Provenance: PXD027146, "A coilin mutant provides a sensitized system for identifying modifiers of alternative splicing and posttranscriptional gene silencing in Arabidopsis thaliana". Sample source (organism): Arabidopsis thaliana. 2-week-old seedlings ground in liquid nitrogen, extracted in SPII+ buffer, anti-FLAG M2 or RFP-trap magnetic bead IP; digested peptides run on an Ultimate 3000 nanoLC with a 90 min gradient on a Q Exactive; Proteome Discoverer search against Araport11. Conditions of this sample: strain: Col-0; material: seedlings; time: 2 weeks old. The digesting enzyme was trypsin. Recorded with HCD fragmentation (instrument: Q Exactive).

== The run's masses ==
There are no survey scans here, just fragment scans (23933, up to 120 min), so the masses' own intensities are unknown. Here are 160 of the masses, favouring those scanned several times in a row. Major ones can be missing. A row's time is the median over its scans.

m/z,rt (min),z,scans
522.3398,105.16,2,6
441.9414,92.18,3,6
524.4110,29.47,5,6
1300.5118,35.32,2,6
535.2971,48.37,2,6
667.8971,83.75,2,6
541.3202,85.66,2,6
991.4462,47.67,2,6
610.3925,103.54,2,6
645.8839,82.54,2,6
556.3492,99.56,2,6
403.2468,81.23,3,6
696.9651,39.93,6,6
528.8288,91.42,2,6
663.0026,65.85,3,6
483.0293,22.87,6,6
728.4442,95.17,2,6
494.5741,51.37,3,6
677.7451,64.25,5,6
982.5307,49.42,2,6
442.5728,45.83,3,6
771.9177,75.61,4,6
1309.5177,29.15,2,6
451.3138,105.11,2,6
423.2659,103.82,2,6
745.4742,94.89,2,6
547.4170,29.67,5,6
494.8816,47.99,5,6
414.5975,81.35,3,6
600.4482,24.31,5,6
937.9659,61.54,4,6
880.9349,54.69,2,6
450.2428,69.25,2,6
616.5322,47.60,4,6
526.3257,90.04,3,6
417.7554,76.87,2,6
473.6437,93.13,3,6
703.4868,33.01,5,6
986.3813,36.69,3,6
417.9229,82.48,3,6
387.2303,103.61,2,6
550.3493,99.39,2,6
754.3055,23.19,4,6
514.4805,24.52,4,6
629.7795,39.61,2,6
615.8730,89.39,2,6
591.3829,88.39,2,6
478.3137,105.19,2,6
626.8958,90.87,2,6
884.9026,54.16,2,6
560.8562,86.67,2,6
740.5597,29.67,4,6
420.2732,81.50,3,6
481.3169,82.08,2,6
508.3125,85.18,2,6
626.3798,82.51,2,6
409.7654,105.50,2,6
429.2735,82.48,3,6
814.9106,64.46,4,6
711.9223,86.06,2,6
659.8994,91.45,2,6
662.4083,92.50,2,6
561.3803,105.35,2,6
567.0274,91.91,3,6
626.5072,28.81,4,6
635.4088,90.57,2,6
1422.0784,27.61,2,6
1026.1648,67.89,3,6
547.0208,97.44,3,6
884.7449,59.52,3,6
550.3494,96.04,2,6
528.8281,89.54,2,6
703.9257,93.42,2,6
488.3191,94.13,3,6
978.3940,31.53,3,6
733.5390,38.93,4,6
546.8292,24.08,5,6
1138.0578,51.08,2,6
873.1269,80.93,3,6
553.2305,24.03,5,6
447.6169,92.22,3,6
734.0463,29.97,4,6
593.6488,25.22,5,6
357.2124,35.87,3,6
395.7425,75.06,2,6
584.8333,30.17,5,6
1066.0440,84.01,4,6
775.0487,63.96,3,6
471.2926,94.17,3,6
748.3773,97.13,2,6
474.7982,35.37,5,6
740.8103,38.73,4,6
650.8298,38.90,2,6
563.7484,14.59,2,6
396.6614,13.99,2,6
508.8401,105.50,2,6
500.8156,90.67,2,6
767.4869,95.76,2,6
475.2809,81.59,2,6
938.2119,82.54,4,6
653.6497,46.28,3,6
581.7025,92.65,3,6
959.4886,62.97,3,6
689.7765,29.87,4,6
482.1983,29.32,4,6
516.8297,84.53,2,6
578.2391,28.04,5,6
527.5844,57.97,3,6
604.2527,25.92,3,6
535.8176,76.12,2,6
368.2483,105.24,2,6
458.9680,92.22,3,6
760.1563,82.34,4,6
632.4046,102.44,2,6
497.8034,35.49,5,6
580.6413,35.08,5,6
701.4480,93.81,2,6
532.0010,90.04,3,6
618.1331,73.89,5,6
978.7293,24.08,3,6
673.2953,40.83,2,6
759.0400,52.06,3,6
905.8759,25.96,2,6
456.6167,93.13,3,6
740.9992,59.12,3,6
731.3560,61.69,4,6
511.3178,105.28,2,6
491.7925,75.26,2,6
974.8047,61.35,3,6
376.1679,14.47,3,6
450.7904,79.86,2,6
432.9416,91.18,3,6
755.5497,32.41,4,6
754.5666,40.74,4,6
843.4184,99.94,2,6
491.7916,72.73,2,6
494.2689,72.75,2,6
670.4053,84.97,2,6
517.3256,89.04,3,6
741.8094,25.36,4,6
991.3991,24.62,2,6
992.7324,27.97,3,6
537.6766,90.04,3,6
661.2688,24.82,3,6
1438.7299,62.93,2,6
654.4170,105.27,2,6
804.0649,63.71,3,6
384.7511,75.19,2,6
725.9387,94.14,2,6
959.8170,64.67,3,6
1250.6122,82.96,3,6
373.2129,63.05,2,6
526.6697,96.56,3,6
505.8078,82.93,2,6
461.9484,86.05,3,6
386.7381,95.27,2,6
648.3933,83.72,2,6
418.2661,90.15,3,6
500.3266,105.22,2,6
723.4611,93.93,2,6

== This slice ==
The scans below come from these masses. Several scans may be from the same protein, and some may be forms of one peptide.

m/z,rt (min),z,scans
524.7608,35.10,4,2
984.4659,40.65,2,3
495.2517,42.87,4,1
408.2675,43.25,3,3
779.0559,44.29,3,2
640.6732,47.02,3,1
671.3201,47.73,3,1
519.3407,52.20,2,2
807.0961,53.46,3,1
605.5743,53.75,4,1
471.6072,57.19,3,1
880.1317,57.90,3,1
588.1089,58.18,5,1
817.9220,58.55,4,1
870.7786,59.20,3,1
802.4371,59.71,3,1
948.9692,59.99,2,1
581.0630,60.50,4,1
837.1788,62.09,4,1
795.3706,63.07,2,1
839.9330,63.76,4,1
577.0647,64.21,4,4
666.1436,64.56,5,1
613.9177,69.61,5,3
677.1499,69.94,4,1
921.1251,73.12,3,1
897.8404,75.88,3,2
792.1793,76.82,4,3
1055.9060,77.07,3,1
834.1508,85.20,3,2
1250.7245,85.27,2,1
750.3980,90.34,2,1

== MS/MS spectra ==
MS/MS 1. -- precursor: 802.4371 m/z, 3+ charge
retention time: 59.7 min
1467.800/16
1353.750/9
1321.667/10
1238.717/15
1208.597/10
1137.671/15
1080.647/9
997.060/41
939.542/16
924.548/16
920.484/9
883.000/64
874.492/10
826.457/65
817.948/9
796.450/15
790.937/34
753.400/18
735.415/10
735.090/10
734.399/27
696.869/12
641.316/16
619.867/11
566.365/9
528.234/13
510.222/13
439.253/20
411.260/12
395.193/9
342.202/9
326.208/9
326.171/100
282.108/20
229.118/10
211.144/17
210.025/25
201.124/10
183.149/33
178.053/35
Fragment matches: 924.548 -> y_8 | 1080.647 -> y_10 +GV | 1137.671 -> y_11 +G | 1238.717 -> y_12 +T | 619.867 -> y_12++ | 1353.750 -> y_13 +D | 1467.800 -> y_14 +N | 734.399 -> y_14++ | 790.937 -> y_15++ +I | 826.457 -> y_16++ +A | 883.000 -> y_17++ +I | 939.542 -> y_18++ +I | 997.060 -> y_19++ +D | 735.090 -> y_21+++ +PL | 528.234 -> b_5 | 641.316 -> b_6 +I | 817.948 -> y_16-NH3++ | 874.492 -> y_17-NH3++ | 282.108 -> b_3-H2O | 395.193 -> b_4-H2O | 510.222 -> b_5-H2O | 796.450 -> p-H2O+++ | 183.149 -> internal PL-CO | 201.124 -> internal LD-CO | 211.144 -> internal PL | 229.118 -> internal LD | 326.171 -> internal PLD | 342.202 -> internal LDI | 439.253 -> internal PLDI
Top candidate: DSPLDIIAINDTGGVKQASHLLK
Est. probability: 99%

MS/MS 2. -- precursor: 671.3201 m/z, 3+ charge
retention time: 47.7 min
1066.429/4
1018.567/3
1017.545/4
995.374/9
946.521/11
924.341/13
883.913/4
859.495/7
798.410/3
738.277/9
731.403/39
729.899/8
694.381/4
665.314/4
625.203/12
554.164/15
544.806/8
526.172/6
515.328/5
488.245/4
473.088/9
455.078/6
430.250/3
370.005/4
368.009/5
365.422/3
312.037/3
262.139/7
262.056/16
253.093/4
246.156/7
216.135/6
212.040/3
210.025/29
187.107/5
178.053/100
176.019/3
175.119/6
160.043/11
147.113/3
Fragment matches: 175.119 -> y_1 +R | 515.328 -> y_4 +INL | 731.403 -> y_6 +SE | 859.495 -> y_7 +K | 430.250 -> y_7++ | 946.521 -> y_8 +S | 544.806 -> y_10++ +AA | 694.381 -> y_13++ +IAD | 729.899 -> y_14++ +A | 554.164 -> b_5 | 625.203 -> b_6 +A | 738.277 -> b_7 +I | 924.341 -> b_9 +AD | 995.374 -> b_10 +A | 1066.429 -> b_11 +A | 526.172 -> a_5 | 665.314 -> p-H2O+++
Top candidate: C(+39.99)SDAHAIADAASKSEINLR
Est. probability: 70%
Lower-ranked matches: anything else, 30%

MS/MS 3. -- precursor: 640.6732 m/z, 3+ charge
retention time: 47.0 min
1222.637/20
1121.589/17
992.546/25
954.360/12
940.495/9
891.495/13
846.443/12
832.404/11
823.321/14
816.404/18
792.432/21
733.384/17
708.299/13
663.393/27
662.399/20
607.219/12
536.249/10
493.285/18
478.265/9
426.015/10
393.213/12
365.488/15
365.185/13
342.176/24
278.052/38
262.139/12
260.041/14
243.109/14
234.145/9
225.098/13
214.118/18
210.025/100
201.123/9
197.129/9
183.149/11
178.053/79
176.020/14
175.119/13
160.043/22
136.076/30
Fragment matches: 234.145 -> y_2 +SK | 365.185 -> y_3 +M | 493.285 -> y_4 +K | 663.393 -> y_6 +AV | 792.432 -> y_7 +E | 992.546 -> y_9 +SI | 1121.589 -> y_10 +E | 1222.637 -> y_11 +T | 733.384 -> y_14++ +GSV | 214.118 -> b_2 +VN | 342.176 -> b_3 +Q
Top candidate: VNQIGSVTESIEAVKMSK
Est. probability: 99%
Apparently also in the isolation window: IKVANPIVEMDGDEMTR [z=3] - 175.119 -> y_1 | 536.249 -> y_4 | 708.299 -> y_6 | 823.321 -> y_7 | 954.360 -> y_8

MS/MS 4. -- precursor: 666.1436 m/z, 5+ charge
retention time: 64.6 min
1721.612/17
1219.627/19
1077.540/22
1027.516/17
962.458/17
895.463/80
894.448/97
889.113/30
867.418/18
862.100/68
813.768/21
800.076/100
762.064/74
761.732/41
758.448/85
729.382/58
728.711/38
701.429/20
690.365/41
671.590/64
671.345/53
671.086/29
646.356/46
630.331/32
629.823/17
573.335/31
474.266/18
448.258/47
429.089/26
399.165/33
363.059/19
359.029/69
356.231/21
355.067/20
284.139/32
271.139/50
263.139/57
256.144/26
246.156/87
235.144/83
Fragment matches: 246.156 -> y_2 +AR | 474.266 -> y_4 +VE | 573.335 -> y_5 +V | 701.429 -> y_6 +K | 758.448 -> y_7 +G | 448.258 -> y_8++ +H | 629.823 -> y_11++ +FSE | 690.365 -> y_18+++ | 728.711 -> y_19+++ +D | 761.732 -> y_20+++ +V | 800.076 -> y_21+++ +D | 862.100 -> y_22+++ +W | 894.448 -> y_23+++ +P | 263.139 -> b_2 +VY | 646.356 -> b_6 | 235.144 -> a_2 | 256.144 -> internal PW-CO | 271.139 -> internal VGN | 284.139 -> internal PW | 399.165 -> internal PWD | 762.064 -> y_20+++ isotope
Top candidate: VYVGNLPWDVDNGRLEQLFSEHGKVVEAR
Est. probability: 99%

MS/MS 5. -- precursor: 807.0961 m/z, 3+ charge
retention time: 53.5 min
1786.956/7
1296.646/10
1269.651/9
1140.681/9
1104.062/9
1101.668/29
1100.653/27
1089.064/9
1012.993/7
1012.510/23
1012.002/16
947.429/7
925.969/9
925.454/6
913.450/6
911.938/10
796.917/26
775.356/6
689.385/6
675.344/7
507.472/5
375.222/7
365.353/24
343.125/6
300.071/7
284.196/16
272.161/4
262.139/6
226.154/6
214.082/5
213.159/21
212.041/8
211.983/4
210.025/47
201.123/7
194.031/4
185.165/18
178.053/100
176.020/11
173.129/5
Fragment matches: 375.222 -> y_3 +VEK | 947.429 -> y_8 | 1296.646 -> y_11 +HLV | 796.917 -> y_14++ +PKA | 911.938 -> y_16++ +DD | 1012.002 -> y_18++ +SL | 1104.062 -> y_20++ +AI | 213.159 -> b_2 +IV | 284.196 -> b_3 +A | 675.344 -> y_12-H2O++ | 185.165 -> a_2 | 272.161 -> internal AIS | 1012.510 -> y_18++ isotope
Top candidate: IVAISLDDPKAHLVNDVEDVEK
Est. probability: 90%

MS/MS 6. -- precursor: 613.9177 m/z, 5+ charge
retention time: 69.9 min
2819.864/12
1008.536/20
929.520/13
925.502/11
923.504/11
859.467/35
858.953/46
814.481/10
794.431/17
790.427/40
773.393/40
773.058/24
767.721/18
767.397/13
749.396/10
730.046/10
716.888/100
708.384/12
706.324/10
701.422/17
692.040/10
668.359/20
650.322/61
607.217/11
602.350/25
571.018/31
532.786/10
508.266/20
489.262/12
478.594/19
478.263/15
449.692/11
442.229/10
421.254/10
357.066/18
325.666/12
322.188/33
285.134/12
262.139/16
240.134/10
Fragment matches: 508.266 -> y_3 +WFR | 532.786 -> y_8++ | 668.359 -> y_11++ +GTL | 716.888 -> y_12++ +P | 478.263 -> y_12+++ | 790.427 -> y_13++ +F | 858.953 -> y_14++ +H | 730.046 -> y_18+++ | 773.058 -> y_19+++ +E | 322.188 -> b_3 +AHL | 421.254 -> b_4 +V | 650.322 -> b_6 +ND | 325.666 -> b_6++ | 749.396 -> b_7 +V | 708.384 -> y_12-NH3++ | 285.134 -> internal HF | 442.229 -> internal LVND | 478.594 -> y_12+++ isotope | 773.393 -> y_19+++ isotope
Top candidate: AHLVNDVEDVEKHFPGTLTAIRDWFR
Est. probability: 90%

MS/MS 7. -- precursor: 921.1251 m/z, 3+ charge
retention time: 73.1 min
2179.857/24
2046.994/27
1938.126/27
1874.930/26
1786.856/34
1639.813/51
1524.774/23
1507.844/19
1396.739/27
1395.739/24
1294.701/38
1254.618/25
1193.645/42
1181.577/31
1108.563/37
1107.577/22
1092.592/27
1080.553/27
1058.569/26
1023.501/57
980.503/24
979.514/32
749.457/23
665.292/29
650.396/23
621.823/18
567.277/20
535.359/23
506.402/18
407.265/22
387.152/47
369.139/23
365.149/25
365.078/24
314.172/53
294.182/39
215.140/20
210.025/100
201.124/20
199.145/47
Fragment matches: 294.182 -> y_2 +FK | 407.265 -> y_3 +L | 535.359 -> y_4 +K | 650.396 -> y_5 +D | 749.457 -> y_6 +V | 979.514 -> y_8 +DD | 1092.592 -> y_9 +L | 1193.645 -> y_10 +T | 1294.701 -> y_11 +T | 1395.739 -> y_12 +T | 1524.774 -> y_13 +E | 1639.813 -> y_14 +D | 1786.856 -> y_15 +F | 1023.501 -> y_18++ +TAS | 199.145 -> b_2 +VV | 314.172 -> b_3 +D | 215.140 -> internal TI | 1396.739 -> y_12 isotope
Top candidate: VVDSTTITASFDETTTLDDVDKLFK
Est. probability: 99%

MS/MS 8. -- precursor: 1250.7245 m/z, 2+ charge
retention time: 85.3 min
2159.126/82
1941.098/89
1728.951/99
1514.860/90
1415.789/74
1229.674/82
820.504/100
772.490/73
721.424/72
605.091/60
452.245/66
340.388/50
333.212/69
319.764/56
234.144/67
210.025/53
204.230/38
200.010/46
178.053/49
Fragment matches: 234.144 -> y_2 +SK | 333.212 -> y_3 +V | 772.490 -> y_7 | 452.245 -> b_5 | 721.424 -> b_7 +LR | 820.504 -> b_8 +V | 1229.674 -> b_12 | 1415.789 -> b_14 +VS | 1514.860 -> b_15 +V | 1728.951 -> b_17 +VD | 1941.098 -> b_19 +LV
Top candidate: LN(-17.03)GIALRVPTPNVSVVDLVVQVSK
Est. probability: 35%
Lower-ranked matches: anything else, 65%

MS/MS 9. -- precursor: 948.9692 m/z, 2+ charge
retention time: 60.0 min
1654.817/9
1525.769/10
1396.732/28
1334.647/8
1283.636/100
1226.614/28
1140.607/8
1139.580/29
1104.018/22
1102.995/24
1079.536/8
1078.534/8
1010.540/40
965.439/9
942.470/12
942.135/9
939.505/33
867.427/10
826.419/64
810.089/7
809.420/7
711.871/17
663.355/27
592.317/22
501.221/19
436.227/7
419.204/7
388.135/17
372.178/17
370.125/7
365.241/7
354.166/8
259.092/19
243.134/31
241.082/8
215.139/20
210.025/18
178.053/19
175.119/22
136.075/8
Fragment matches: 175.119 -> y_1 +R | 436.227 -> y_3 +NF | 592.317 -> y_5 +GV | 663.355 -> y_6 +A | 826.419 -> y_7 +Y | 939.505 -> y_8 +I | 1010.540 -> y_9 +A | 1139.580 -> y_10 +E | 1226.614 -> y_11 +S | 1283.636 -> y_12 +G | 1396.732 -> y_13 +L | 1525.769 -> y_14 +E | 1654.817 -> y_15 +E | 243.134 -> b_2 +IE | 372.178 -> b_3 +E | 501.221 -> b_4 +E | 419.204 -> y_3-NH3 | 354.166 -> b_3-H2O | 215.139 -> a_2 | 241.082 -> internal EE-H2O | 259.092 -> internal EE | 370.125 -> internal EEE-H2O | 388.135 -> internal EEE | 136.075 -> imm Y
Top candidate: IEEELGSEAIYAGVNFR
Est. probability: 99%

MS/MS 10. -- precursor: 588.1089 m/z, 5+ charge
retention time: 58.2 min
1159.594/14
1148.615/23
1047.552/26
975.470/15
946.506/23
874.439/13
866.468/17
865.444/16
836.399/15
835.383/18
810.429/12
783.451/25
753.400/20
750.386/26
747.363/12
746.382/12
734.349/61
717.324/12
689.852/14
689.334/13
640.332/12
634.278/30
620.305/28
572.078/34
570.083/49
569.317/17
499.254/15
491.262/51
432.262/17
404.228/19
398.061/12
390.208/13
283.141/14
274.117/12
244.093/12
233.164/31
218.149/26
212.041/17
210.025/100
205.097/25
Fragment matches: 218.149 -> y_2 +AK | 404.228 -> y_3 +W | 491.262 -> y_4 +S | 620.305 -> y_5 +E | 734.349 -> y_6 +N | 835.383 -> y_7 +T | 205.097 -> b_2 +FG | 689.334 -> b_13++ | 866.468 -> b_16++ +LKI | 717.324 -> y_6-NH3 | 283.141 -> internal PAN
Top candidate: FGLGDKPANKDYALKIIQETNESWAK
Est. probability: 90%

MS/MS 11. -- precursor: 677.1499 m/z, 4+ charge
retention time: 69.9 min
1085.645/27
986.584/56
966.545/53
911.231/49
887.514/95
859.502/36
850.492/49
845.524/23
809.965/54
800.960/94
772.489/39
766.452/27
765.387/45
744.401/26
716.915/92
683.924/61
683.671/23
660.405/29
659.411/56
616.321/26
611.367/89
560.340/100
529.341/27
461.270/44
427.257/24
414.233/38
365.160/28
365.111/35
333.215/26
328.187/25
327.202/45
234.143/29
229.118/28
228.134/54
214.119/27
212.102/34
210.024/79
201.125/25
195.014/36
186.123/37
Fragment matches: 234.143 -> y_2 +SK | 333.215 -> y_3 +V | 461.270 -> y_4 +Q | 560.340 -> y_5 +V | 659.411 -> y_6 +V | 772.489 -> y_7 +L | 887.514 -> y_8 +D | 986.584 -> y_9 +V | 1085.645 -> y_10 +V | 186.123 -> b_2 +GK | 414.233 -> b_4 +LN(+0.98) | 328.187 -> b_7++ +GIA | 611.367 -> b_12++ | 716.915 -> b_14++ +PN | 766.452 -> b_15++ +V | 809.965 -> b_16++ +S | 859.502 -> b_17++ +V | 966.545 -> b_19++ +VD | 800.960 -> b_16-H2O++ | 850.492 -> b_17-H2O++ | 201.125 -> internal LN(+0.98)-CO | 212.102 -> internal PN | 214.119 -> internal NV | 228.134 -> internal VQ | 229.118 -> internal LN(+0.98) | 327.202 -> internal VVQ | 427.257 -> internal VVDL
Top candidate: GKLN(+0.98)GIALRVPTPNVSVVDLVVQVSK picked at isotope +2
Est. probability: 90%

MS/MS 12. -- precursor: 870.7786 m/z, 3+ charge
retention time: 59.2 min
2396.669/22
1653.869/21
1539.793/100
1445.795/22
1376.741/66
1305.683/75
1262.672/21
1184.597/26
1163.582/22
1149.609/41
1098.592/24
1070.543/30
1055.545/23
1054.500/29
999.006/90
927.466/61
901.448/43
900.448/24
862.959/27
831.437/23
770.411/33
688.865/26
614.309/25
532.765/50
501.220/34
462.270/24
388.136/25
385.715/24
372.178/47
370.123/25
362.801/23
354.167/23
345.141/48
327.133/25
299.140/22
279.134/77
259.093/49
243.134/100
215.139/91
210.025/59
Relative to scan 9, this peptide measures about 713.39 Da heavier. Recurring here: that scan's b_2, b_3 and b_4. Moved by the same mass: scan 9's y_3 to 1149.609 (y_9 here), y_5 to 1305.683 (y_11 here), y_6 to 1376.741 (y_12 here), y_7 to 1539.793 (y_13 here).
Fragment matches: 279.134 -> y_2 +PY | 1149.609 -> y_9 | 1305.683 -> y_11 +GV | 1376.741 -> y_12 +A | 688.865 -> y_12++ | 1539.793 -> y_13 +Y | 770.411 -> y_13++ | 999.006 -> y_18++ | 1055.545 -> y_19++ +L | 1184.597 -> y_21++ +EE | 243.134 -> b_2 +IE | 372.178 -> b_3 +E | 501.220 -> b_4 +E | 614.309 -> b_5 +L | 354.167 -> b_3-H2O | 215.139 -> a_2 | 259.093 -> internal EE | 345.141 -> internal GSEA | 370.123 -> internal EEE-H2O | 388.136 -> internal EEE
Top candidate: IEEELGSEAIYAGVNFRKPVEPY
Est. probability: 90%

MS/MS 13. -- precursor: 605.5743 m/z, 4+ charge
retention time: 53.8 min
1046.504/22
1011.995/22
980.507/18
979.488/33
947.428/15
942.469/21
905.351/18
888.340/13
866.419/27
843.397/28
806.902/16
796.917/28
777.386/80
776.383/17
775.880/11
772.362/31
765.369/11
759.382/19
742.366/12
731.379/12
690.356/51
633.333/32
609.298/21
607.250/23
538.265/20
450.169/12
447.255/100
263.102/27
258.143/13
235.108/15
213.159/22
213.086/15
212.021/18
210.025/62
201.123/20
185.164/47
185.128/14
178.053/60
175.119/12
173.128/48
The same neutral mass as scan 5, at another charge and at about the same time. Recurring here: scan 5's b_2, y_8, y_14++ and y_18++.
Fragment matches: 947.428 -> y_8 | 1046.504 -> y_9 +V | 796.917 -> y_14++ | 1011.995 -> y_18++ | 213.159 -> b_2 +IV | 258.143 -> y_2-H2O | 185.164 -> a_2
Top candidate: IVAISLDDPKAHLVNDVEDVEK
Est. probability: 60%
Lower-ranked matches: anything else, 40%

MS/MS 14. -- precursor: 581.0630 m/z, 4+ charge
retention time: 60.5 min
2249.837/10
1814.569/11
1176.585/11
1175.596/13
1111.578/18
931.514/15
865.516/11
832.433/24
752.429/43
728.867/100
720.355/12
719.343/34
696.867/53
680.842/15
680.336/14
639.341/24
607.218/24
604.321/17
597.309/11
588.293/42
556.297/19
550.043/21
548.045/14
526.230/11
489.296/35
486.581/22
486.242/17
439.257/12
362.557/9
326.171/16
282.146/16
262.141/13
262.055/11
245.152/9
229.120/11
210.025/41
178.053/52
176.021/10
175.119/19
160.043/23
Fragment matches: 175.119 -> y_1 +R | 489.296 -> y_3 +WK | 245.152 -> y_3++ | 604.321 -> y_4 +D | 719.343 -> y_5 +D | 832.433 -> y_6 +L | 931.514 -> y_7 +V | 1175.596 -> y_9 +PM(+15.99) | 588.293 -> y_9++ | 680.336 -> y_11++ +PS | 728.867 -> y_12++ +P | 486.242 -> y_12+++ | 639.341 -> b_6 | 752.429 -> b_7 +L | 865.516 -> b_8 +L | 556.297 -> y_9-CH4SO++ | 696.867 -> y_12-CH4SO++ | 720.355 -> y_12-NH3++ | 229.120 -> internal LD | 282.146 -> internal PPS | 326.171 -> internal PLD | 439.257 -> internal PLDL | 526.230 -> internal PPSPM(+15.99) | 486.581 -> y_12+++ isotope | 680.842 -> y_11++ isotope
Top candidate: AKNPLDLLPPSPM(+15.99)VLDDWKR
Est. probability: 99%

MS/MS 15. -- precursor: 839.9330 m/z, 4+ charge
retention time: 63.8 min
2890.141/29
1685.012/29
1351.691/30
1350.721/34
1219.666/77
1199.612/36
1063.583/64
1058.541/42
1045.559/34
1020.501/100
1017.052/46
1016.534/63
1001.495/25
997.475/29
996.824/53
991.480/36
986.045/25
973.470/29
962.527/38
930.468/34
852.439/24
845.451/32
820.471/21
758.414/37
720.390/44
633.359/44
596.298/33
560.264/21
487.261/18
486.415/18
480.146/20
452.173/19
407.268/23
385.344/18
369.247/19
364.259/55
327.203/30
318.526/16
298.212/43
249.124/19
Fragment matches: 407.268 -> y_3 +FLK | 633.359 -> y_5 +PE | 720.390 -> y_6 +S | 962.527 -> y_8 +NK | 1063.583 -> y_9 +T | 1219.666 -> y_11 +GV | 1350.721 -> y_12 +M | 1199.612 -> y_21++ | 996.824 -> y_27+++ | 1020.501 -> y_28+++ +A | 298.212 -> b_3 +ALI | 369.247 -> b_4 +A | 1045.559 -> y_9-H2O
Top candidate: ALIAAEYAGVKIEESADFQMGVTNKSPEFLK
Est. probability: 90%

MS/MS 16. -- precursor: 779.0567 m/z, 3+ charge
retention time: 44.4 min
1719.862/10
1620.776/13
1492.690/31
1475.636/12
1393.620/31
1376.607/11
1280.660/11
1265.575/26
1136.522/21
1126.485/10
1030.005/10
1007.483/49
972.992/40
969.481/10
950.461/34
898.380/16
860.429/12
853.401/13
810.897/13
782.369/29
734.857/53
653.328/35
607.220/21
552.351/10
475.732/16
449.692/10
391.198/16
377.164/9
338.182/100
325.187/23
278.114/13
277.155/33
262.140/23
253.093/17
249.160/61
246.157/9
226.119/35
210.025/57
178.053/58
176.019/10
Fragment matches: 338.182 -> y_2 +YR | 653.328 -> y_5 +SLD | 782.369 -> y_6 +E | 853.401 -> y_7 +A | 950.461 -> y_8 +P | 475.732 -> y_8++ | 1007.483 -> y_9 +G | 1136.522 -> y_10 +E | 1265.575 -> y_11 +E | 1393.620 -> y_12 +Q | 1492.690 -> y_13 +V | 1620.776 -> y_14 +K | 810.897 -> y_14++ | 1719.862 -> y_15 +V | 860.429 -> y_15++ | 972.992 -> y_17++ +PQ | 1030.005 -> y_18++ +N | 277.155 -> b_2 +IY | 391.198 -> b_3 +N | 1376.607 -> y_12-NH3 | 249.160 -> a_2 | 226.119 -> internal PQ | 278.114 -> internal YN | 325.187 -> internal PQV | 552.351 -> internal PQVKV
Top candidate: IYNPQVKVQEEGPAESLDYR
Est. probability: 99%

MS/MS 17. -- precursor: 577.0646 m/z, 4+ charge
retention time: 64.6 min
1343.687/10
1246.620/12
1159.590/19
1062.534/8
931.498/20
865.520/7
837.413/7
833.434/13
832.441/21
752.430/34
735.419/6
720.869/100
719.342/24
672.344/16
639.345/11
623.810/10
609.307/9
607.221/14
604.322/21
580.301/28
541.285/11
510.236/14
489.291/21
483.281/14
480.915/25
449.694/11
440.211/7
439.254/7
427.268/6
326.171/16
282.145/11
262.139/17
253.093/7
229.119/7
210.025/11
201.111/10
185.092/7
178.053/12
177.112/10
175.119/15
Relative to scan 14, the neutral mass is about 15.99 Da lighter. Shared peaks include that scan's b_7, b_8, y_1, y_3, y_4, y_5, y_6 and y_7. Shifted by that mass, divided by the ion's charge: that scan's y_9 to 1159.590, y_9++ to 580.301, y_11++ to 672.344, y_12++ to 720.869, y_12+++ to 480.915.
Fragment matches: 175.119 -> y_1 +R | 489.291 -> y_3 +WK | 604.322 -> y_4 +D | 719.342 -> y_5 +D | 832.441 -> y_6 +L | 931.498 -> y_7 +V | 1062.534 -> y_8 +M | 1159.590 -> y_9 +P | 580.301 -> y_9++ | 1246.620 -> y_10 +S | 623.810 -> y_10++ | 1343.687 -> y_11 +P | 672.344 -> y_11++ | 720.869 -> y_12++ +P | 480.915 -> y_12+++ | 639.345 -> b_6 | 752.430 -> b_7 +L | 865.520 -> b_8 +L | 185.092 -> internal PS | 229.119 -> internal LD | 282.145 -> internal PPS | 326.171 -> internal PLD | 439.254 -> internal PLDL | 440.211 -> internal NPLD | 510.236 -> internal PPSPM | 609.307 -> internal PPSPMV
Top candidate: AKNPLDLLPPSPMVLDDWKR
Est. probability: 99%

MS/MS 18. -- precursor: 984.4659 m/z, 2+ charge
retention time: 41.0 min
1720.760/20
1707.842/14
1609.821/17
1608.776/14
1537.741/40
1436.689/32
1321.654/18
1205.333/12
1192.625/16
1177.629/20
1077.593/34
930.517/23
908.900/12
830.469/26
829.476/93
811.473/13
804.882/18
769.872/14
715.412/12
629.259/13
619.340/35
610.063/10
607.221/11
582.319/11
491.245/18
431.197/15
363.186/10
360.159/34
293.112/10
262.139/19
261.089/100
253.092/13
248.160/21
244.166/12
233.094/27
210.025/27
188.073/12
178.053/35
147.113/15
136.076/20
Fragment matches: 147.113 -> y_1 +K | 248.160 -> y_2 +T | 363.186 -> y_3 +D | 491.245 -> y_4 +Q | 619.340 -> y_5 +K | 829.476 -> y_7 +PI | 930.517 -> y_8 +T | 1077.593 -> y_9 +F | 1192.625 -> y_10 +D | 1321.654 -> y_11 +E | 1436.689 -> y_12 +D | 1537.741 -> y_13 +T | 1608.776 -> y_14 +A | 804.882 -> y_14++ | 1707.842 -> y_15 +V | 261.089 -> b_2 +ME | 360.159 -> b_3 +V | 431.197 -> b_4 +A | 1720.760 -> b_15 | 811.473 -> y_7-H2O | 629.259 -> b_6-H2O | 233.094 -> a_2
Top candidate: MEVATDEDFTPIKQDTK
Est. probability: 99%

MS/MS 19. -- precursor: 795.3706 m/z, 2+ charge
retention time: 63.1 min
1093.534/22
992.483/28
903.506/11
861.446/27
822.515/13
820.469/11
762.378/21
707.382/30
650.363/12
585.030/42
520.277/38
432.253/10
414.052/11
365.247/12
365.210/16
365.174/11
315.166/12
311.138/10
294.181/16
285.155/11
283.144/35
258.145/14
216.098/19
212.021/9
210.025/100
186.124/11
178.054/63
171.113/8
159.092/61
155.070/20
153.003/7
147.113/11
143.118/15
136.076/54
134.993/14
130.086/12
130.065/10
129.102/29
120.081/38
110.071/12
Fragment matches: 147.113 -> y_1 +K | 294.181 -> y_2 +F | 520.277 -> y_4 +PE | 762.378 -> y_6 +NQ | 861.446 -> y_7 +V | 992.483 -> y_8 +M | 1093.534 -> y_9 +T | 311.138 -> b_2 +YF | 129.102 -> y_1-H2O | 130.086 -> y_1-NH3 | 283.144 -> a_2 | 120.081 -> imm F | 136.076 -> imm Y | 159.092 -> imm W
Top candidate: YFWTMVNQPEFK
Est. probability: 90%

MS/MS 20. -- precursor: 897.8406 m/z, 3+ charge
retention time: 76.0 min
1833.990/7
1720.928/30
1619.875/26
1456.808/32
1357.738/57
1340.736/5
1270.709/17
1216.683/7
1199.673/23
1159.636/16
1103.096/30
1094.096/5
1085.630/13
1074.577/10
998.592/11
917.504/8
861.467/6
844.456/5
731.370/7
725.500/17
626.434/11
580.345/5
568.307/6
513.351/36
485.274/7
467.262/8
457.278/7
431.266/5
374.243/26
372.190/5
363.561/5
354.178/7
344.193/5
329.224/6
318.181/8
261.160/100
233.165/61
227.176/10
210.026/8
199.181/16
Fragment matches: 513.351 -> y_4 | 626.434 -> y_5 +L | 725.500 -> y_6 +V | 998.592 -> y_9 +TGD | 1085.630 -> y_10 +S | 1199.673 -> y_11 +N | 1270.709 -> y_12 +A | 1357.738 -> y_13 +S | 1456.808 -> y_14 +V | 1619.875 -> y_15 +Y | 1720.928 -> y_16 +T | 1833.990 -> y_17 +L | 917.504 -> y_17++ | 1074.577 -> y_21++ | 1103.096 -> y_22++ +G | 1159.636 -> y_23++ +L | 261.160 -> b_2 +FL | 374.243 -> b_3 +I | 1094.096 -> y_22-H2O++ | 233.165 -> a_2 | 199.181 -> internal LI-CO | 227.176 -> internal LI | 372.190 -> internal VSAN
Top candidate: FLILGGGSLLTYVSANSTGDVLPIKR
Est. probability: 99%

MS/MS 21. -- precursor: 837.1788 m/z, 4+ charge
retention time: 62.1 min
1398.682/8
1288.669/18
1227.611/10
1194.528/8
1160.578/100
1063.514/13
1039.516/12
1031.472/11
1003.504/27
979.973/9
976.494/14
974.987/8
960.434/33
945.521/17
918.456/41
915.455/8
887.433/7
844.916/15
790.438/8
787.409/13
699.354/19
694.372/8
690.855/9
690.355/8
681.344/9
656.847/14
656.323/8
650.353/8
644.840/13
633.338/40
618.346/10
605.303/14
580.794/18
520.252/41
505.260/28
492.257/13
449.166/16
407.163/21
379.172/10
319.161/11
Fragment matches: 319.161 -> y_3 +DGK | 505.260 -> y_5 +SV | 618.346 -> y_6 +I | 790.438 -> y_8 +TA | 976.494 -> y_10 +GE | 1063.514 -> y_11 +S | 1160.578 -> y_12 +P | 580.794 -> y_12++ | 1288.669 -> y_13 +K | 644.840 -> y_13++ | 694.372 -> y_14++ +V | 787.409 -> y_16++ +AD | 844.916 -> y_17++ +D | 918.456 -> y_18++ +F | 974.987 -> y_19++ +I | 1003.504 -> y_20++ +G | 407.163 -> b_4 | 520.252 -> b_5 +L | 633.338 -> b_6 +L | 1039.516 -> b_9 +KYD | 1227.611 -> b_11 +ST | 699.354 -> b_13++ +LG | 979.973 -> b_18++ | 605.303 -> b_11-H2O++ | 690.355 -> b_13-H2O++ | 379.172 -> a_4 | 492.257 -> a_5 | 449.166 -> internal FDAD | 690.855 -> b_13-H2O++ isotope
Top candidate: (-17.03)-QASHLLKYDSTLGIFDADVKPSGETAISVDGK
Est. probability: 99%

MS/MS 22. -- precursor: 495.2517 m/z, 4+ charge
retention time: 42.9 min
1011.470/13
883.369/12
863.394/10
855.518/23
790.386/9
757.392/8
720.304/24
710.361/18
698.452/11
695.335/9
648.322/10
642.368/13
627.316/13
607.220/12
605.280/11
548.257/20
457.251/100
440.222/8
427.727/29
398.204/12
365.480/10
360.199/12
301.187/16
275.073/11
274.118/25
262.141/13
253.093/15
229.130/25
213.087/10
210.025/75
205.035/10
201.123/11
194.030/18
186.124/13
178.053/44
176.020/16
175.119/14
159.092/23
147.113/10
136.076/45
Fragment matches: 175.119 -> y_1 +R | 360.199 -> y_3 +AN | 457.251 -> y_4 +P | 229.130 -> y_4++ | 642.368 -> y_6 +GK | 757.392 -> y_7 +D | 427.727 -> y_8++ +P | 605.280 -> b_4 | 720.304 -> b_5 +D | 883.369 -> b_6 +Y | 1011.470 -> b_7 +K | 440.222 -> y_4-NH3 | 274.118 -> a_2 | 186.124 -> internal GK | 213.087 -> internal PD | 398.204 -> internal PDGK | 136.076 -> imm Y | 159.092 -> imm W
Top candidate: DWFRDYKIPDGKPANR
Est. probability: 99%

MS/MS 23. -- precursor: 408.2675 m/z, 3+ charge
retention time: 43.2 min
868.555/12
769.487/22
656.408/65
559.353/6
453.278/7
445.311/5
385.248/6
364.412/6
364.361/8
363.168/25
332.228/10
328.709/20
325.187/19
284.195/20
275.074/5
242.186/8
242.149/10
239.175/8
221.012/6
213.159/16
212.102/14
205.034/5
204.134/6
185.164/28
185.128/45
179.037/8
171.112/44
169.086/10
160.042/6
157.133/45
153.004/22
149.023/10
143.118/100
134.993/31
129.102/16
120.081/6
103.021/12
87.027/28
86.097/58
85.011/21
Fragment matches: 204.134 -> y_2 +GK | 332.228 -> y_3 +K | 445.311 -> y_4 +L | 559.353 -> y_5 +N | 656.408 -> y_6 +P | 328.709 -> y_6++ | 769.487 -> y_7 +L | 385.248 -> y_7++ | 868.555 -> y_8 +V | 171.112 -> b_2 +AV | 242.149 -> b_3 +A | 129.102 -> y_1-H2O | 143.118 -> a_2 | 157.133 -> internal AL-CO | 185.128 -> internal AL | 185.164 -> internal LV-CO | 212.102 -> internal PN | 213.159 -> internal LV | 242.186 -> internal LK | 284.195 -> internal VAL | 325.187 -> internal LPN | 453.278 -> internal PNLK | 86.097 -> imm L/I
Top candidate: AVALVLPNLKGK
Est. probability: 99%

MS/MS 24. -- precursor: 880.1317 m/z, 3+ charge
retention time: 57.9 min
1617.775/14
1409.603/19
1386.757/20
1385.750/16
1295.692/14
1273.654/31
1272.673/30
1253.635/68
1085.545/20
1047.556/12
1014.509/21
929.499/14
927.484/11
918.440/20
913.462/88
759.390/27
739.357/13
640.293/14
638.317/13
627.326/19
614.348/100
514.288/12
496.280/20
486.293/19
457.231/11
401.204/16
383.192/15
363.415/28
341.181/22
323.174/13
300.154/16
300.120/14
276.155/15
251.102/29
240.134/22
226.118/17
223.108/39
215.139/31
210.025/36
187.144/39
Fragment matches: 276.155 -> y_2 +KE | 614.348 -> y_5 +PQL | 913.462 -> y_8 +PSD | 457.231 -> y_8++ | 1014.509 -> y_9 +T | 1085.545 -> y_10 +A | 1253.635 -> y_12 +PA | 627.326 -> y_12++ | 215.139 -> b_2 +TL | 401.204 -> b_4 +EG | 514.288 -> b_5 +L | 1272.673 -> b_12 | 1385.750 -> b_13 +I | 383.192 -> b_4-H2O | 496.280 -> b_5-H2O | 187.144 -> a_2 | 486.293 -> a_5 | 226.118 -> internal PQ | 240.134 -> internal PAA | 300.120 -> internal PSD | 300.154 -> internal LEG | 341.181 -> internal PAAT | 638.317 -> internal PSDPQL | 1386.757 -> b_13 isotope
Top candidate: TLEGLIAESKTEIPAATPSDPQLKE
Est. probability: 90%

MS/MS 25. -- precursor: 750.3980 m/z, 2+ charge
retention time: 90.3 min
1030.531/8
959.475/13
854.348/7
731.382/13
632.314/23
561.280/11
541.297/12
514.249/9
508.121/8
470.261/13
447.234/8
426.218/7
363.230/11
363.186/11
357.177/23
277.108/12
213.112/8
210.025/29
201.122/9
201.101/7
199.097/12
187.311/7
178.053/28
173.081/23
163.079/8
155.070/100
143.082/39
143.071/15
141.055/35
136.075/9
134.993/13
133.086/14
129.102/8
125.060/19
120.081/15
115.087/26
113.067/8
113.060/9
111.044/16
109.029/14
Fragment matches: 447.234 -> y_3 +NWK | 561.280 -> y_4 +N | 632.314 -> y_5 +A | 731.382 -> y_6 +V | 1030.531 -> y_9 +ADI | 143.082 -> b_1 +(+43.01)-V | 357.177 -> b_3 +VD | 470.261 -> b_4 +L | 541.297 -> b_5 +A | 129.102 -> y_1-H2O | 115.087 -> a_1
Top candidate: (+43.01)-VVDLADIVANNWK
Est. probability: 90%

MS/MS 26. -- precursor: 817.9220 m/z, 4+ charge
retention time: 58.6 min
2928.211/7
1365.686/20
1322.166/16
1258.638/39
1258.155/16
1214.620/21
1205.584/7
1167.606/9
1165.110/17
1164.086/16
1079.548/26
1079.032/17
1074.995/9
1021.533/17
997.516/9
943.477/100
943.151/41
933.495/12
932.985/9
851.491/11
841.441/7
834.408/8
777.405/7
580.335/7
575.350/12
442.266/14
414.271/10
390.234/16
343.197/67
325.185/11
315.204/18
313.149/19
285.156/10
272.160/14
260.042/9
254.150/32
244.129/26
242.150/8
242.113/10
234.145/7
Fragment matches: 234.145 -> y_2 +SK | 390.234 -> y_4 +GV | 575.350 -> y_6 +GK | 851.491 -> y_8 +YL | 1167.606 -> y_12 | 932.985 -> y_18++ | 997.516 -> y_19++ +E | 1079.032 -> y_20++ +Y | 1164.086 -> y_22++ +GI | 1214.620 -> y_23++ +T | 1258.155 -> y_24++ +S | 1322.166 -> y_26++ +GA | 1365.686 -> y_27++ +S | 943.151 -> y_28+++ +P | 272.160 -> b_3 +VTA | 343.197 -> b_4 +A | 442.266 -> b_5 +V | 841.441 -> b_10 | 315.204 -> y_3-H2O | 254.150 -> b_3-H2O | 325.185 -> b_4-H2O | 414.271 -> a_5 | 242.113 -> internal PSG | 242.150 -> internal AAV | 244.129 -> internal TAA | 313.149 -> internal PSGA | 933.495 -> y_18++ isotope | 943.477 -> y_28+++ isotope
Top candidate: VTAAVPSGASTGIYEALELRDGGSDYLGKGVSK
Est. probability: 99%

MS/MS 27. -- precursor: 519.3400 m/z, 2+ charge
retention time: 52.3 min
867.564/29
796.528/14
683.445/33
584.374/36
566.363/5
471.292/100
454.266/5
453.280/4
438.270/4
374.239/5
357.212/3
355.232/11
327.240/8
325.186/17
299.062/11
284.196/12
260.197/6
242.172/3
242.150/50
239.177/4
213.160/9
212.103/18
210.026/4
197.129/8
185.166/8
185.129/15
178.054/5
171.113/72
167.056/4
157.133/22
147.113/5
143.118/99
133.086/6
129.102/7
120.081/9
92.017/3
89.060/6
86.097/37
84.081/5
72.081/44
Compared with scan 23, this peptide measures about 185.12 Da lighter. Recurring here: scan 23's b_2 and b_3. Moved by the same mass: scan 23's y_3 to 147.113 (y_1 here), y_4 to 260.197 (y_2 here), y_5 to 374.239 (y_3 here), y_6 to 471.292 (y_4 here), y_7 to 584.374 (y_5 here).
Fragment matches: 147.113 -> y_1 +K | 260.197 -> y_2 +L | 374.239 -> y_3 +N | 471.292 -> y_4 +P | 584.374 -> y_5 +L | 683.445 -> y_6 +V | 796.528 -> y_7 +L | 867.564 -> y_8 +A | 171.113 -> b_2 +AV | 242.150 -> b_3 +A | 355.232 -> b_4 +L | 129.102 -> y_1-H2O | 357.212 -> y_3-NH3 | 453.280 -> y_4-H2O | 454.266 -> y_4-NH3 | 143.118 -> a_2 | 327.240 -> a_4 | 157.133 -> internal AL-CO | 185.129 -> internal AL | 185.166 -> internal LV-CO | 212.103 -> internal PN | 213.160 -> internal LV | 284.196 -> internal VAL | 325.186 -> internal LPN | 438.270 -> internal LPNL | 72.081 -> imm V | 84.081 -> imm K-NH3 | 86.097 -> imm L/I
Top candidate: AVALVLPNLK
Est. probability: 99%

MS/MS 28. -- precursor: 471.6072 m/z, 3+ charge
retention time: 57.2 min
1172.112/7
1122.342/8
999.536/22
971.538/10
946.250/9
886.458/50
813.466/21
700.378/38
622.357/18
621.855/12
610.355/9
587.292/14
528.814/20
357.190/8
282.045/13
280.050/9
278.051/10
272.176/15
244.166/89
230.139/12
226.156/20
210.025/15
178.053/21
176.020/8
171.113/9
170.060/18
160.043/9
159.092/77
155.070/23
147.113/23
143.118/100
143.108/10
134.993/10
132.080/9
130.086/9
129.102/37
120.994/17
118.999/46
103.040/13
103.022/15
Fragment matches: 147.113 -> y_1 +K | 244.166 -> y_2 +P | 528.814 -> y_9++ | 621.855 -> y_10++ +W | 171.113 -> b_2 +GL | 357.190 -> b_3 +W | 129.102 -> y_1-H2O | 130.086 -> y_1-NH3 | 226.156 -> y_2-H2O | 622.357 -> y_6-H2O | 143.118 -> a_2 | 159.092 -> imm W
Top candidate: GLWLFRGPEIPK
Est. probability: 90%

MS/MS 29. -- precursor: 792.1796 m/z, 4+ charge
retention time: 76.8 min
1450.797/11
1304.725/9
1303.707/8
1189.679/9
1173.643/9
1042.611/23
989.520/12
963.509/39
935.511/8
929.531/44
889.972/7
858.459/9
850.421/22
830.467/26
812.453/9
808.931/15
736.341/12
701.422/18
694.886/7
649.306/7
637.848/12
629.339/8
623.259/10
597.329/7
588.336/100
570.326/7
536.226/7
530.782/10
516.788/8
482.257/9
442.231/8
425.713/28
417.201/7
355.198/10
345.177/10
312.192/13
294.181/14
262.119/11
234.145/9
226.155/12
Fragment matches: 234.145 -> y_2 +SK | 588.336 -> y_5 +PKE | 701.422 -> y_6 +I | 830.467 -> y_7 +E | 929.531 -> y_8 +V | 1042.611 -> y_9 +I | 1189.679 -> y_10 +F | 1450.797 -> y_12 +FN | 889.972 -> y_16++ | 850.421 -> b_7 | 425.713 -> b_7++ | 963.509 -> b_8 +I | 482.257 -> b_8++ | 530.782 -> b_9++ +P | 1173.643 -> b_10 +L | 637.848 -> b_11++ +T | 808.931 -> b_15++ | 858.459 -> b_16++ +V | 345.177 -> y_3-H2O | 570.326 -> y_5-H2O | 812.453 -> y_7-H2O | 417.201 -> b_7-NH3++ | 629.339 -> b_11-NH3++ | 935.511 -> a_8 | 226.155 -> internal PK | 262.119 -> internal FN | 294.181 -> internal PLT-H2O | 312.192 -> internal PLT | 355.198 -> internal PKE | 442.231 -> internal PKES | 536.226 -> internal PWHD | 597.329 -> internal PLTLGD | 649.306 -> internal PWHDI
Top candidate: KVSPWHDIPLTLGDGVFNFIVEIPKESK
Est. probability: 99%

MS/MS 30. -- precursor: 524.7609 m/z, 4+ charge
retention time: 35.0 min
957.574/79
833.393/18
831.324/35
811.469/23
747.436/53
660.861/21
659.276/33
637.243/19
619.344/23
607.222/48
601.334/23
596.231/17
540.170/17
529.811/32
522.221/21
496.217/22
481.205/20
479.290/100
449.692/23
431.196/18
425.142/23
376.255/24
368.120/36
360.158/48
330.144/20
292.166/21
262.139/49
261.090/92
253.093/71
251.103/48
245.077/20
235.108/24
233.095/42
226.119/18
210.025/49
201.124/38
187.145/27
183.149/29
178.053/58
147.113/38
Against scan 18, the neutral mass is about 128.10 Da heavier. Recurring here: scan 18's b_2, b_3, b_4 and y_1. Shifted by that mass: scan 18's y_2 to 376.255 (y_3 here), y_4 to 619.344 (y_5 here), y_5 to 747.436 (y_6 here), y_7 to 957.574 (y_8 here).
Fragment matches: 147.113 -> y_1 +K | 376.255 -> y_3 +TK | 619.344 -> y_5 +QD | 747.436 -> y_6 +K | 957.574 -> y_8 +PI | 479.290 -> y_8++ | 529.811 -> y_9++ +T | 660.861 -> y_11++ +DF | 261.090 -> b_2 +ME | 360.158 -> b_3 +V | 431.196 -> b_4 +A | 601.334 -> y_5-H2O | 233.095 -> a_2 | 245.077 -> internal DE
Top candidate: MEVATDEDFTPIKQDTKK
Est. probability: 99%

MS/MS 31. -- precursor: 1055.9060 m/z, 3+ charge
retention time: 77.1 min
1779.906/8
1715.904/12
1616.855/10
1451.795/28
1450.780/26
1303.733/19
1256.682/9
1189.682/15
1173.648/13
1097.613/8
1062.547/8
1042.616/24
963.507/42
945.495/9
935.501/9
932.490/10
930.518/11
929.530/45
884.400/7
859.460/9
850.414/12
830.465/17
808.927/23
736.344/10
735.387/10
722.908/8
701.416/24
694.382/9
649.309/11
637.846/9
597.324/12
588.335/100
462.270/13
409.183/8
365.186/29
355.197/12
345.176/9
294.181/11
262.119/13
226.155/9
Same neutral mass as scan 29, at another charge and at about the same time. Recurring here: scan 29's b_15++, y_5, y_6, y_7, y_8, y_9, y_10 and y_12.
Fragment matches: 588.335 -> y_5 | 701.416 -> y_6 +I | 830.465 -> y_7 +E | 929.530 -> y_8 +V | 1042.616 -> y_9 +I | 1189.682 -> y_10 +F | 1303.733 -> y_11 +N | 1450.780 -> y_12 +F | 735.387 -> b_6 | 850.414 -> b_7 +D | 963.507 -> b_8 +I | 1173.648 -> b_10 +PL | 637.846 -> b_11++ +T | 694.382 -> b_12++ +L | 722.908 -> b_13++ +G | 1616.855 -> b_15 +DG | 808.927 -> b_15++ | 1715.904 -> b_16 +V | 1062.547 -> b_19++ +FNF | 345.176 -> y_3-H2O | 945.495 -> b_8-H2O | 1256.682 -> b_11-H2O | 226.155 -> internal PK | 262.119 -> internal FN | 355.197 -> internal PKE | 409.183 -> internal FNF | 597.324 -> internal PLTLGD | 649.309 -> internal PWHDI | 1451.795 -> y_12 isotope
Top candidate: KVSPWHDIPLTLGDGVFNFIVEIPKESK
Est. probability: 99%

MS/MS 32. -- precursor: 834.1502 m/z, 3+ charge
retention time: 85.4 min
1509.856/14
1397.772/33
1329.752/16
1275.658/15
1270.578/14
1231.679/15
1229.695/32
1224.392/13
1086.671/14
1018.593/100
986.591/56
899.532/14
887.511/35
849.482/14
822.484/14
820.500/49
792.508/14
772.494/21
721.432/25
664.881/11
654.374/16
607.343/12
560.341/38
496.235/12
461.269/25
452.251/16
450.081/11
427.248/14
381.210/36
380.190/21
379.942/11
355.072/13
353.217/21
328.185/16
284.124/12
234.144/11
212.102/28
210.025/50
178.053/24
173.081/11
Fragment matches: 234.144 -> y_2 +SK | 461.269 -> y_4 +QV | 560.341 -> y_5 +V | 772.494 -> y_7 +LV | 887.511 -> y_8 +D | 986.591 -> y_9 +V | 381.210 -> b_4 | 452.251 -> b_5 +A | 721.432 -> b_7 +LR | 820.500 -> b_8 +V | 1018.593 -> b_10 +PT | 1229.695 -> b_12 +PN | 664.881 -> b_13++ +V | 899.532 -> b_9-H2O | 1397.772 -> b_14-H2O | 353.217 -> a_4 | 792.508 -> a_8 | 212.102 -> internal PN | 328.185 -> internal VDL
Top candidate: LN(-17.03)GIALRVPTPNVSVVDLVVQVSK
Est. probability: 70%
Lower-ranked matches: anything else, 30%

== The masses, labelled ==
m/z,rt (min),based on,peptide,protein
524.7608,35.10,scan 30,MEVATDEDFTPIKQDTKK,PPA6
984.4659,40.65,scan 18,MEVATDEDFTPIKQDTK,PPA6
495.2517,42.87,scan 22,DWFRDYKIPDGKPANR,PPA6
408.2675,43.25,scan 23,AVALVLPNLKGK,GAPA1 (or a close relative)
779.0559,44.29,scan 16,IYNPQVKVQEEGPAESLDYR,PPA6
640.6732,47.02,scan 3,VNQIGSVTESIEAVKMSK,ENO2
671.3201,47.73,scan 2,C(+39.99)SDAHAIADAASKSEINLR (uncertain),"GLDP1, if the peptide is right"
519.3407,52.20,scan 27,AVALVLPNLK,GAPA1 (or a close relative)
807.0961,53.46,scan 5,IVAISLDDPKAHLVNDVEDVEK,PPA6
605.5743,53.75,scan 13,IVAISLDDPKAHLVNDVEDVEK (uncertain),"PPA6, if the peptide is right"
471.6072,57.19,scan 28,GLWLFRGPEIPK,At1g57720 (or a close relative)
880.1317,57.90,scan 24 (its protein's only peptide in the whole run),TLEGLIAESKTEIPAATPSDPQLKE,At5g52840 (rests on one peptide)
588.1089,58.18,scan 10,FGLGDKPANKDYALKIIQETNESWAK,PPA6
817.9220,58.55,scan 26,VTAAVPSGASTGIYEALELRDGGSDYLGKGVSK,ENO2
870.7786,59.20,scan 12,IEEELGSEAIYAGVNFRKPVEPY,ENO2
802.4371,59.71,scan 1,DSPLDIIAINDTGGVKQASHLLK,GAPA1
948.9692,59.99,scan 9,IEEELGSEAIYAGVNFR,ENO2
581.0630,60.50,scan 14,AKNPLDLLPPSPM(+15.99)VLDDWKR,At1g57720 (or a close relative)
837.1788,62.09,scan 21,(-17.03)-QASHLLKYDSTLGIFDADVKPSGETAISVDGK,GAPA1
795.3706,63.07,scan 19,YFWTMVNQPEFK,At1g57720
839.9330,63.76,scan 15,ALIAAEYAGVKIEESADFQMGVTNKSPEFLK,At1g57720
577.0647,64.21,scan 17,AKNPLDLLPPSPMVLDDWKR,At1g57720 (or a close relative)
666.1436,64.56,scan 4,VYVGNLPWDVDNGRLEQLFSEHGKVVEAR,CP31A
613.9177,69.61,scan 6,AHLVNDVEDVEKHFPGTLTAIRDWFR,PPA6
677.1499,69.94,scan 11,GKLN(+0.98)GIALRVPTPNVSVVDLVVQVSK picked at isotope +2,GAPA1 (or a close relative)
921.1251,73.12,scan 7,VVDSTTITASFDETTTLDDVDKLFK,GLDP1
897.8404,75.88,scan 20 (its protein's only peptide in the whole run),FLILGGGSLLTYVSANSTGDVLPIKR,PSAH2 (rests on one peptide)
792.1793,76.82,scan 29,KVSPWHDIPLTLGDGVFNFIVEIPKESK,PPA6
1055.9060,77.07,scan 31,KVSPWHDIPLTLGDGVFNFIVEIPKESK,PPA6
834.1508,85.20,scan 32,LN(-17.03)GIALRVPTPNVSVVDLVVQVSK (uncertain),"GAPA1 (or a close relative), if the peptide is right"
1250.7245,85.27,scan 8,LN(-17.03)GIALRVPTPNVSVVDLVVQVSK (only a guess),"GAPA1 (or a close relative), if the peptide is right"
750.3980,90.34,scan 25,(+43.01)-VVDLADIVANNWK,GAPA1 (or a close relative)

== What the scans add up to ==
- Scans 1, 11, 21, 23, 25 and 27: 6 peptides of Glyceraldehyde-3-phosphate dehydrogenase GAPA1, chloroplastic (GAPA1, P25856). These scans cover residues 85-132, 276-311 and 384-396 of its 396 residues. 4 of the peptides could also come from a close relative. Scans 8 and 32 may belong here too.
- Scans 3, 9, 12 and 26: 4 peptides of Bifunctional enolase 2/transcriptional activator (ENO2, P25696). These scans cover residues 33-65, 353-370 and 422-444 of its 444 residues.
- Scans 5, 6, 10, 16, 18, 22, 29, 30 and 31: 8 peptides of Soluble inorganic pyrophosphatase 6, chloroplastic (PPA6, Q9LXC9). These scans cover residues 60-79, 89-116, 119-136 and 213-286 of its 300 residues. Scan 13 may belong here too.
- Scans 14, 15, 17, 19 and 28: 4 peptides of Probable elongation factor 1-gamma 2 (At1g57720, Q9FVT2). These scans cover residues 17-47, 189-200, 253-272 and 352-363 of its 413 residues. 2 of the peptides could also come from a close relative.